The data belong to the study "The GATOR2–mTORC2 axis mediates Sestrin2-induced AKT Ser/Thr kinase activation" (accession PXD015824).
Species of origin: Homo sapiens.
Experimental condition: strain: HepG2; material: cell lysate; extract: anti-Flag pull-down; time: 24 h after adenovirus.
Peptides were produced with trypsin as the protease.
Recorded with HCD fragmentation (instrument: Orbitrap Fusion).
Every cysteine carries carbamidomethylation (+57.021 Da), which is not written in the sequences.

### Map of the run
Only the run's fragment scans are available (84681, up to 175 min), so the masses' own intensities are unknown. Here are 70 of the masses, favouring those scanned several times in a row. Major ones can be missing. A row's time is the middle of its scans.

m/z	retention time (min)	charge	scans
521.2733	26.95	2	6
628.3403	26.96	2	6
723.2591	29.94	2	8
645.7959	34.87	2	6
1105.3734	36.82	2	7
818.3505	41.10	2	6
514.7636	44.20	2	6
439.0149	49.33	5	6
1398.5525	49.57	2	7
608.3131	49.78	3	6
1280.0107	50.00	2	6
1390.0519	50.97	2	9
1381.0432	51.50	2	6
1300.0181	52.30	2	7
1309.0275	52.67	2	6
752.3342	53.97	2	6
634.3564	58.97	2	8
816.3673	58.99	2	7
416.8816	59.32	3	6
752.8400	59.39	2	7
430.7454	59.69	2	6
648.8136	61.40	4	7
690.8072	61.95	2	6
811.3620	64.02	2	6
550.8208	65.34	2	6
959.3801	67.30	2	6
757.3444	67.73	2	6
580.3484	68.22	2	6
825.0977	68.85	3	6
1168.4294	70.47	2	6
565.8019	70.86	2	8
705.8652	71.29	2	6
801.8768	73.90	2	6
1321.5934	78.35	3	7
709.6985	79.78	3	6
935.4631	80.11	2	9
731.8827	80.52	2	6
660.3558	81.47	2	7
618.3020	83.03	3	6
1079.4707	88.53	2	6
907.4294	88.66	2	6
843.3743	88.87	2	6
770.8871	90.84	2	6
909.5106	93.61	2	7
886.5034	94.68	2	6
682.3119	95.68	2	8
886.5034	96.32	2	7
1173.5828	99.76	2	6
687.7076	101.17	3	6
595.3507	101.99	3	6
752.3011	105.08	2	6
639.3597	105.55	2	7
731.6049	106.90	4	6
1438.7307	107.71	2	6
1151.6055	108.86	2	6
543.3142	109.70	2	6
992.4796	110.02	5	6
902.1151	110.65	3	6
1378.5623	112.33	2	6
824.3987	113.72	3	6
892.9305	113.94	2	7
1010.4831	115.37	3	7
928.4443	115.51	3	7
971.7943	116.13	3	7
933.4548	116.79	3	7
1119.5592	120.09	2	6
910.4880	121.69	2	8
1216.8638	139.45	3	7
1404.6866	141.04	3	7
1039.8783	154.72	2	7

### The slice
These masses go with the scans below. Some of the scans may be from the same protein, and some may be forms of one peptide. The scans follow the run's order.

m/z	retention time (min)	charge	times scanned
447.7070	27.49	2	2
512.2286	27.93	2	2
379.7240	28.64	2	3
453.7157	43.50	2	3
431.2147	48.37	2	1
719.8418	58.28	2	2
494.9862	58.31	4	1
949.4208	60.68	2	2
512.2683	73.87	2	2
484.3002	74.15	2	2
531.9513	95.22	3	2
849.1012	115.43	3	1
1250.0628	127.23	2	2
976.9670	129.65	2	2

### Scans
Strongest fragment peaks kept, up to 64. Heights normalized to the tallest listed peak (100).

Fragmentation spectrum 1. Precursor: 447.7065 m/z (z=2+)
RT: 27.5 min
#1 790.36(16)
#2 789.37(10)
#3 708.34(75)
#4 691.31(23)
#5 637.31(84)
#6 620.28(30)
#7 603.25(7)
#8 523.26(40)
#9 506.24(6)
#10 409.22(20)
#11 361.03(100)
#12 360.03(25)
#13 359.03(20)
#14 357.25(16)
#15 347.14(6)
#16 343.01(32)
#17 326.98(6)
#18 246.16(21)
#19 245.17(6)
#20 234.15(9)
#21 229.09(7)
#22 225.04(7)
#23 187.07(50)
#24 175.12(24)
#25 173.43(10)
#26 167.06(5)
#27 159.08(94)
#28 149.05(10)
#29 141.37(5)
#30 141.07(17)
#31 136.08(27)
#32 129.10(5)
Best candidate: DAANNYAR
Probability: 99%
Protein: Tubulin alpha-1C chain (TUBA1C, Q9BQE3) (or a close relative)
Peaks accounted for: a2 (159.08), y5 (637.31), y6 (708.34), b2 (187.07), y4 (523.26), y5-NH3 (620.28), Imm-Y (136.08), y1 (175.12), y6-NH3 (691.31), y2 (246.16), y3 (409.22), internal-NN (229.09), y4-NH3 (506.24)

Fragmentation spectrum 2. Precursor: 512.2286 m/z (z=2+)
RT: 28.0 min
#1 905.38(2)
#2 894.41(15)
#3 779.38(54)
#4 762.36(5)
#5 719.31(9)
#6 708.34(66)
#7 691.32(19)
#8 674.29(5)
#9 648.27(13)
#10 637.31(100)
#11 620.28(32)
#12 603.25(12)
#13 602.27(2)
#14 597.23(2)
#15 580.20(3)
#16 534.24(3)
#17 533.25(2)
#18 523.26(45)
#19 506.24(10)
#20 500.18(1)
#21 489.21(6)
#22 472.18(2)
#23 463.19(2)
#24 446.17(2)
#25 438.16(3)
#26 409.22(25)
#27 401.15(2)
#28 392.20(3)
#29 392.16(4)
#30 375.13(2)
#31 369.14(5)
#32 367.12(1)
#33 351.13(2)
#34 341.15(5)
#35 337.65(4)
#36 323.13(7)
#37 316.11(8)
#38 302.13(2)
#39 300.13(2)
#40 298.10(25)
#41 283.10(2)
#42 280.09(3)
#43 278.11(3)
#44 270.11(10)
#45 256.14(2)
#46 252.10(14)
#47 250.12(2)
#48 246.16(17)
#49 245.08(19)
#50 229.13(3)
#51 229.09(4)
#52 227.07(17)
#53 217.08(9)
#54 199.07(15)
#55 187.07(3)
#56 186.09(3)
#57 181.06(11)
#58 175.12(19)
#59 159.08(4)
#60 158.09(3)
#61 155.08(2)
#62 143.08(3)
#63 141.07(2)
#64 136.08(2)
Against scan 1, this peptide measures about 129.04 Da heavier. Shared peaks include that scan's y1, y2, y3, y4, y5 and y6. Moved by the same mass: that scan's b2 to 316.11 (b3 here).
Best candidate: EDAANNYAR
Probability: 99%
Protein: Tubulin alpha-1C chain (TUBA1C, Q9BQE3) (or a close relative)
Peaks accounted for: y5 (637.31), y6 (708.34), y7 (779.38), y4 (523.26), y5-NH3 (620.28), b3-H2O (298.10), y3 (409.22), y6-NH3 (691.32), y1 (175.12), b2 (245.08), y2 (246.16), b2-H2O (227.07), y8 (894.41), y4-NH3 (506.24), a2 (217.08), b3 (316.11), y7-NH3 (762.36), b4-H2O (369.14), internal-NN (229.09), internal-DA-CO (159.08), internal-NNY (392.16), y2-NH3 (229.13), y3-NH3 (392.20), internal-AN (186.09), internal-NY (278.11), y1-NH3 (158.09), internal-DA (187.07), internal-AA (143.08), Imm-Y (136.08), internal-ANNY (463.19), internal-ANN (300.13), b6-H2O (597.23), internal-NY-CO (250.12)

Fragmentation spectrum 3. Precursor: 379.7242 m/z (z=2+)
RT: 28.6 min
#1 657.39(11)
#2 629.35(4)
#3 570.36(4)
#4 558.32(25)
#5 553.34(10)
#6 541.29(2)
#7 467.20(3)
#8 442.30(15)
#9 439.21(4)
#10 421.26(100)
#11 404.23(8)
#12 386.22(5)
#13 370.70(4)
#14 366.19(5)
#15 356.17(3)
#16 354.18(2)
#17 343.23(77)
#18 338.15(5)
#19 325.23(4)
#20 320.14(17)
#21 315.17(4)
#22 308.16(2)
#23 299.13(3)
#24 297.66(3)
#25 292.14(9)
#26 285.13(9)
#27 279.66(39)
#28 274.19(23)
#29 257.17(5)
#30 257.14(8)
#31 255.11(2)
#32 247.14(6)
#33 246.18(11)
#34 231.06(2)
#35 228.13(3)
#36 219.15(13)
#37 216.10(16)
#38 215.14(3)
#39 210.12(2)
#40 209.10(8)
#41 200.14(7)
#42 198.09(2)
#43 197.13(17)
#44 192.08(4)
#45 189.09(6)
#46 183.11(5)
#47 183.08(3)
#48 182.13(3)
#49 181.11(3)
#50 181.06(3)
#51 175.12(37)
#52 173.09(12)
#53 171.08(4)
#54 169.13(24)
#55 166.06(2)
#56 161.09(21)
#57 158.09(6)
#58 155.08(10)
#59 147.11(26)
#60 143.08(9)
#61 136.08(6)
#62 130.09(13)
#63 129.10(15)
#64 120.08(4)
Best candidate: TSQVPVK
Probability: 99%
Protein: BTB/POZ domain-containing protein KCTD5 (KCTD5, Q9NXV2)
Peaks accounted for: y3 (343.23), y1 (147.11), a2 (161.09), y1-H2O (129.10), y4 (442.30), y1-NH3 (130.09), y6 (657.39), y2 (246.18), y5-NH3 (553.34), b2 (189.09), y3-H2O (325.23), b2-H2O (171.08), y5 (570.36), b3-H2O (299.13)

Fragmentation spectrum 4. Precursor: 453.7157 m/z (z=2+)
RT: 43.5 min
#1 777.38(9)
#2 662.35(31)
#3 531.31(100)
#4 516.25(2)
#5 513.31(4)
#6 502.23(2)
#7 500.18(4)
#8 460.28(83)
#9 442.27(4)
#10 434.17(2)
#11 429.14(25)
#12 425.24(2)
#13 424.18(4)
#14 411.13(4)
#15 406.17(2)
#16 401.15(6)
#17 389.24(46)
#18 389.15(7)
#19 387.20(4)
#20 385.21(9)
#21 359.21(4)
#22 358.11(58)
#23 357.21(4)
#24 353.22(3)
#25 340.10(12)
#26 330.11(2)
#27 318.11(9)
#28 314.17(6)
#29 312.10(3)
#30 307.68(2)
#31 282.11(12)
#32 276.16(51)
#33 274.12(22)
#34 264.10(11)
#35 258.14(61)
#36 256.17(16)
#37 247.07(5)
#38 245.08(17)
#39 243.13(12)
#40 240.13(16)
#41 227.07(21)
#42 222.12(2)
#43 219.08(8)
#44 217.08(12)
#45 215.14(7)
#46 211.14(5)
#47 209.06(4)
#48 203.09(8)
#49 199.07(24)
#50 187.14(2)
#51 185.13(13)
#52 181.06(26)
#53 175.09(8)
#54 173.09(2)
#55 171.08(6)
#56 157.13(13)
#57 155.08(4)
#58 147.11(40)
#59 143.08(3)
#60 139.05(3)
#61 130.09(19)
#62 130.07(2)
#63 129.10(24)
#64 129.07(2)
Best candidate: EDMAALEK
Probability: 99%
Protein: Tubulin alpha-1C chain (TUBA1C, Q9BQE3) (or a close relative)
Peaks accounted for: y5 (531.31), y4 (460.28), y2-H2O (258.14), b3-H2O (358.11), y2 (276.16), y3 (389.24), y1 (147.11), y6 (662.35), b4-H2O (429.14), y1-H2O (129.10), internal-MAA (274.12), b2-H2O (227.07), y1-NH3 (130.09), b2 (245.08), internal-AAL (256.17), internal-AL-CO (157.13), internal-AL (185.13), internal-LE (243.13), a2 (217.08), y7 (777.38), internal-AALE (385.21), internal-DMA (318.11), internal-DM-CO (219.08), internal-MA (203.09), internal-MA-CO (175.09), internal-LE-CO (215.14), internal-ALE (314.17), internal-DM (247.07), y5-H2O (513.31), b5-H2O (500.18), internal-MAAL (387.20), y4-H2O (442.27), internal-AA (143.08)

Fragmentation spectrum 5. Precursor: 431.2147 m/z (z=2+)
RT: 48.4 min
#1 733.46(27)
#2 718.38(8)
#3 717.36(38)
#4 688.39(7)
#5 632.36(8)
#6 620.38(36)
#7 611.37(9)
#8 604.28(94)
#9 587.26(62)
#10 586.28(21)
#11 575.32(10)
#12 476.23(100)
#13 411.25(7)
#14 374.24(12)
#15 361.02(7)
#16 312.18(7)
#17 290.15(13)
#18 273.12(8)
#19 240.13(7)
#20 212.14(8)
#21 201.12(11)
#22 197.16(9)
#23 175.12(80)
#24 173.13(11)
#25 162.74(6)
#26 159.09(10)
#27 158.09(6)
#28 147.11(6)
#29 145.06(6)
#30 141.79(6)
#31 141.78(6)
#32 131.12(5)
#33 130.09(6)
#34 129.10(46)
Best candidate: GSLQWDR
Probability: 99%
Protein: 5'-nucleotidase domain-containing protein 2 (NT5DC2, Q9H857)
Peaks accounted for: y3 (476.23), y4 (604.28), y1 (175.12), y4-NH3 (587.26), y5 (717.36), y2 (290.15), internal-SL (201.12), internal-SL-CO (173.13), Imm-W (159.09), y2-NH3 (273.12), b2 (145.06), y1-NH3 (158.09)

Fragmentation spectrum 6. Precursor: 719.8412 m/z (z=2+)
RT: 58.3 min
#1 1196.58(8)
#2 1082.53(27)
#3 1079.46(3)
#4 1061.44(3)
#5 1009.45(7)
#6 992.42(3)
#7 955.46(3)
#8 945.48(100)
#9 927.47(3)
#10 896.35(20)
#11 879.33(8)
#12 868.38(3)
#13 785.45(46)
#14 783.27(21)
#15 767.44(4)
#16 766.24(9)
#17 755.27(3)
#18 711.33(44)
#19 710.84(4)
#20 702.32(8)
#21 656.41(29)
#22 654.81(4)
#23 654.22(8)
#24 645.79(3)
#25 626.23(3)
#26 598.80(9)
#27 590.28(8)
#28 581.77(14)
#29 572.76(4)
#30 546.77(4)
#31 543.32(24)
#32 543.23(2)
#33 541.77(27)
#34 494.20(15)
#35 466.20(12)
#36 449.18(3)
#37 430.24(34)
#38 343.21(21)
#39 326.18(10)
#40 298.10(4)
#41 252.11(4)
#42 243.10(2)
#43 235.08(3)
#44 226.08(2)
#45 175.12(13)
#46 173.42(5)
Best candidate: [Acetyl]-AENHCELLSPAR
Probability: 99%
Protein: BTB/POZ domain-containing protein KCTD5 (KCTD5, Q9NXV2)
Peaks accounted for: y8 (945.48), y7 (785.45), prec-NH3²⁺ (711.33), y4 (430.24), y6 (656.41), y9²⁺ (541.77), y9 (1082.53), y5 (543.32), b6 (783.27), y3 (343.21), b7 (896.35), b4 (494.20), y1 (175.12), a4 (466.20), y3-NH3 (326.18), y10²⁺ (598.80), b6-NH3 (766.24), y10 (1196.58), b5 (654.22), y10-NH3²⁺ (590.28), b7-NH3 (879.33), b8 (1009.45), y11-NH3²⁺ (654.81), internal-NH (252.11), y7-H2O (767.44), internal-HC (298.10), prec-H2O²⁺ (710.84), y8-H2O (927.47), b8-NH3 (992.42), b9-NH3 (1079.46), a5 (626.23), b2 (243.10)

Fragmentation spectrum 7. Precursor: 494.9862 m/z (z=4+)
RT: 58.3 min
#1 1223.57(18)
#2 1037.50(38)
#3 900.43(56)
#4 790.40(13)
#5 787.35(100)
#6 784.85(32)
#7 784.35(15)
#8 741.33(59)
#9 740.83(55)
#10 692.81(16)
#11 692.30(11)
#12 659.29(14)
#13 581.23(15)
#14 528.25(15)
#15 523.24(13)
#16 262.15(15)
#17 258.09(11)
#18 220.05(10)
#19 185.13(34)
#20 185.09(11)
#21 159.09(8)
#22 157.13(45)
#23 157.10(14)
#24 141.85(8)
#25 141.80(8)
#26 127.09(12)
Best candidate: LAAGPSPCWHLGAMHESR
Probability: 99%
Protein: von Willebrand factor C and EGF domain-containing protein (VWCE, Q96DN2)
Peaks accounted for: y7 (787.35), y12²⁺ 13C (741.33), y8 (900.43), y12²⁺ (740.83), a2 (157.13), b2 (185.13), y10 (1223.57), y11²⁺ 13C (692.81), internal-PCWH (581.23), y4 (528.25), y2 (262.15), y13²⁺ (784.35), internal-PS-CO (157.10), y5 (659.29), y13³⁺ (523.24), y11²⁺ (692.30), internal-PC (258.09), internal-PS (185.09), Imm-W (159.09)

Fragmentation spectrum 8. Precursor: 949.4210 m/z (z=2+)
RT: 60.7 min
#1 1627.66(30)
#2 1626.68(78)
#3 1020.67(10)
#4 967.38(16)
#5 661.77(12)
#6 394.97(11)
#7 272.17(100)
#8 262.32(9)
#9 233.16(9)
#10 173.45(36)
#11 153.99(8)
Best candidate: SPSDSAAYFCIYTYPR
Probability: 60%
Protein: Sphingosine kinase 2 (SPHK2, Q9NRA0), if the peptide is right
Peaks accounted for: y2 (272.17), b14 (1626.68)

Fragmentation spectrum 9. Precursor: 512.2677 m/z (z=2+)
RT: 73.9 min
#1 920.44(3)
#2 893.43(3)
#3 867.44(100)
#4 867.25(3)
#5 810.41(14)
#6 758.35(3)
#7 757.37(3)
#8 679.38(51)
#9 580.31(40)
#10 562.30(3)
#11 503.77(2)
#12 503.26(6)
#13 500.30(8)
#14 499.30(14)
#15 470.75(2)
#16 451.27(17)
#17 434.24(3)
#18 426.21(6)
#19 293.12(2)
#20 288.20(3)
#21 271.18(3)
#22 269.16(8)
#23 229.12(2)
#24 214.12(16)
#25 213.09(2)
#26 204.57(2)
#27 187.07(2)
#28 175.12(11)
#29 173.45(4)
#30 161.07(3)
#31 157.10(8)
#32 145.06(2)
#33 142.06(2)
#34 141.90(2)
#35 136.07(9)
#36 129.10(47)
Best candidate: GVGMVEYLR
Probability: 99%
Protein: Serine/arginine-rich splicing factor 9 (SRSF9, Q13242)
Peaks accounted for: y7 (867.44), y5 (679.38), a2 (129.10), y4 (580.31), y3 (451.27), b3 (214.12), y6 (810.41), y1 (175.12), Imm-Y (136.07), b2 (157.10), b5-H2O (426.21), prec-H2O²⁺ (503.26), y3-NH3 (434.24), y2 (288.20), y4-H2O (562.30), y2-NH3 (271.18), internal-VE (229.12)

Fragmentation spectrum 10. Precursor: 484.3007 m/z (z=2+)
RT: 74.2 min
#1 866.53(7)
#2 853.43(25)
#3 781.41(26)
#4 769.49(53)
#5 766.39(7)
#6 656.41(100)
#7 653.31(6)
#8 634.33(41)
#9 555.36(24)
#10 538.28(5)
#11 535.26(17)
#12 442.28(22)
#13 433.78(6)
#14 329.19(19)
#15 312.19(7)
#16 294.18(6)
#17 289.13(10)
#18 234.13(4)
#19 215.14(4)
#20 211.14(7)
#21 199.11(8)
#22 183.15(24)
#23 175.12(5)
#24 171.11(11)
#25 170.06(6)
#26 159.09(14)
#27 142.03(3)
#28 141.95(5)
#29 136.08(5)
Best candidate: TPITLLGPR
Probability: 99%
Protein: von Willebrand factor C and EGF domain-containing protein (VWCE, Q96DN2)
Peaks accounted for: y6 (656.41), y7 (769.49), internal-PI-CO (183.15), y5 (555.36), y4 (442.28), y3 (329.19), a2 (171.11), b2 (199.11), b3 (312.19), y8 (866.53), internal-PI (211.14), b3-H2O (294.18), y8²⁺ (433.78), y1 (175.12), internal-IT (215.14)

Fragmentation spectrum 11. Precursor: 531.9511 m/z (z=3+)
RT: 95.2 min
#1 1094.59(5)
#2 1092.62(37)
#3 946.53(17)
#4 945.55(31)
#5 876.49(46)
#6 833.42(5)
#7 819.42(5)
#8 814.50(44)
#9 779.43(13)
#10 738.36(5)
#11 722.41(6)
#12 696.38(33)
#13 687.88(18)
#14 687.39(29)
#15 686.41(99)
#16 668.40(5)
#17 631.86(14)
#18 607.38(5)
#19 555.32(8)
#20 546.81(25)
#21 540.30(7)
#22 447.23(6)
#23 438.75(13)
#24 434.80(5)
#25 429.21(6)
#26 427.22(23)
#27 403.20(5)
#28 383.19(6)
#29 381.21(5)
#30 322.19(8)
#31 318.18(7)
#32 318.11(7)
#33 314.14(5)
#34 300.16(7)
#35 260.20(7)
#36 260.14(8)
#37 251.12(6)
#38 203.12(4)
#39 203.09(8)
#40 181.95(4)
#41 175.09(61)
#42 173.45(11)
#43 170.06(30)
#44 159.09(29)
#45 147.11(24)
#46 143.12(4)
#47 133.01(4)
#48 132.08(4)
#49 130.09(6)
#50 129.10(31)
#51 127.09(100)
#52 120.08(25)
Best candidate: AMEGIFMKPSELLK
Probability: 99%
Protein: Stromal cell-derived factor 2 (SDF2, Q99470)
Peaks accounted for: y6 (686.41), a2 (175.09), y7 (814.50), y9 (1092.62), y12²⁺ (696.38), y8 (945.55), y1-H2O (129.10), Imm-F (120.08), y9²⁺ (546.81), y1 (147.11), internal-PSEL (427.22), y12-NH3²⁺ (687.88), y11²⁺ (631.86), b2 (203.09), internal-MK (260.14), internal-EGI (300.16), internal-MEG (318.11), y2 (260.20), internal-GIF (318.18), y1-NH3 (130.09), internal-EGIF (447.23), y6-H2O (668.40), internal-PSE (314.14)
Likely interfering peptide: WPGDILAYK [z=2] - y3 (381.21), y5 (607.38), y6 (722.41), y7 (779.43), y8 (876.49)

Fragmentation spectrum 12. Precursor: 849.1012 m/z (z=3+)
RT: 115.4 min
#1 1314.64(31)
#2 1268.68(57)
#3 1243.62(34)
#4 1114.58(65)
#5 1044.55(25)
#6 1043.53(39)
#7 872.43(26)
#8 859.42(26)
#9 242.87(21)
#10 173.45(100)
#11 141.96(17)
Best candidate: GTAFVTLLNGEQAEAAINAFHQSR
Probability: 60%
Protein: Isoform 2 of Ribonucleoprotein PTB-binding 1 (RAVER1, Q8IY67-2) (or a close relative), if the peptide is right
Peaks accounted for: y10 (1114.58), y9 (1043.53), y11 (1243.62), y12 (1314.64), y7 (859.42)

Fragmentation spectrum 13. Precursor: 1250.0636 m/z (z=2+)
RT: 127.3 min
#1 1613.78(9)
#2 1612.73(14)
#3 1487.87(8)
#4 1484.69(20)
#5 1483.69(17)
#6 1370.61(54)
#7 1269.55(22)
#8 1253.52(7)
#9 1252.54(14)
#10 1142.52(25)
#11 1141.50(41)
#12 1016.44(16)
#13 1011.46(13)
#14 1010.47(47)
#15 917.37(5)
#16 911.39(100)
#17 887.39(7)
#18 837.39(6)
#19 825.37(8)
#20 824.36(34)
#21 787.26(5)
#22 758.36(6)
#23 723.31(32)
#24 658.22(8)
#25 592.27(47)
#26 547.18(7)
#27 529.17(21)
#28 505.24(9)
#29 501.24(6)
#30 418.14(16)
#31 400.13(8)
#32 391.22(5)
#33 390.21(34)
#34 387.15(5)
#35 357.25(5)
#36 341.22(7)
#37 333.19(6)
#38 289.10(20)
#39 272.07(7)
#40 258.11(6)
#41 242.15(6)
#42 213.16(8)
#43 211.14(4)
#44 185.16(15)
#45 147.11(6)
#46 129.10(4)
Best candidate: VLQCQEEELTQMVSTMSDGWK
Probability: 99%
Protein: BTB/POZ domain-containing protein KCTD5 (KCTD5, Q9NXV2) (or a close relative)
Peaks accounted for: y8 (911.39), y12 (1370.61), y9 (1010.47), y5 (592.27), y10 (1141.50), y3 (390.21), y7 (824.36), y6 (723.31), y11 (1269.55), internal-QC (289.10), y13 13C (1484.69), y13 (1483.69), internal-CQE (418.14), b8 (1016.44), a2 (185.16), y11-NH3 (1252.54), y14 (1612.73), y4 (505.24), internal-CQE-H2O (400.13), b2 (213.16), b7 (887.39), internal-CQEE (547.18), b3 (341.22), y1 (147.11), b6 (758.36), internal-QE (258.11), y2 (333.19), b4 (501.24), internal-LQ (242.15), y1-H2O (129.10)

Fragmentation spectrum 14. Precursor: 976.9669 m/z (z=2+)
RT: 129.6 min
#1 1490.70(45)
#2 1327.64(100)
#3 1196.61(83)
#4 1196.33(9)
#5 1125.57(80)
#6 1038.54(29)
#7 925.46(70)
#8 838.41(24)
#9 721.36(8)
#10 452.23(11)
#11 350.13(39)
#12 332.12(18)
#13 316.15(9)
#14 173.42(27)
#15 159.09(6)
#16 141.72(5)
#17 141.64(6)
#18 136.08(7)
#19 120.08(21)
Best candidate: FSDLYMASLSCLLNYR
Probability: 99%
Protein: 5'-nucleotidase domain-containing protein 2 (NT5DC2, Q9H857)
Peaks accounted for: y11 (1327.64), y10 (1196.61), y9 (1125.57), y7 (925.46), y12 (1490.70), b3 (350.13), y8 (1038.54), y6 (838.41), Imm-F (120.08), b3-H2O (332.12), y3 (452.23), internal-SDL (316.15), Imm-Y (136.08)

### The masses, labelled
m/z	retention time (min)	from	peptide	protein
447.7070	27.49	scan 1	DAANNYAR	TUBA1C (or a close relative)
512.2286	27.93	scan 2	EDAANNYAR	TUBA1C (or a close relative)
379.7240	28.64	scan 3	TSQVPVK	KCTD5
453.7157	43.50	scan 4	EDMAALEK	TUBA1C (or a close relative)
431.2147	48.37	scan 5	GSLQWDR	NT5DC2
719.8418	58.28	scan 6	[Acetyl]-AENHCELLSPAR	KCTD5
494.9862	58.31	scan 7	LAAGPSPCWHLGAMHESR	VWCE
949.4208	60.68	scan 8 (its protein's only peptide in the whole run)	SPSDSAAYFCIYTYPR (uncertain)	SPHK2, if the peptide is right (rests on one peptide)
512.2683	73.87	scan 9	GVGMVEYLR	SRSF9
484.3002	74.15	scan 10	TPITLLGPR	VWCE
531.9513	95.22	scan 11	AMEGIFMKPSELLK	SDF2
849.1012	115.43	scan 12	GTAFVTLLNGEQAEAAINAFHQSR (uncertain)	RAVER1 (or a close relative), if the peptide is right
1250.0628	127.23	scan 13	VLQCQEEELTQMVSTMSDGWK	KCTD5 (or a close relative)
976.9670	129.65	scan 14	FSDLYMASLSCLLNYR	NT5DC2

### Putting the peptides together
- Scans 1, 2 and 4: 3 peptides of Tubulin alpha-1C chain (TUBA1C, Q9BQE3). These scans cover residues 97-105 and 423-430 of its 449 residues. Each could also come from a close relative.
- Scans 3, 6 and 13: 3 peptides of BTB/POZ domain-containing protein KCTD5 (KCTD5, Q9NXV2). These scans cover residues 2-13, 149-155 and 160-180 of its 234 residues. 1 of the peptides could also come from a close relative.
- Scans 5 and 14: 2 peptides of 5'-nucleotidase domain-containing protein 2 (NT5DC2, Q9H857). These scans cover residues 318-324 and 465-480 of its 520 residues.
- Scans 7 and 10: 2 peptides of von Willebrand factor C and EGF domain-containing protein (VWCE, Q96DN2). These scans cover residues 379-396 and 911-919 of its 955 residues.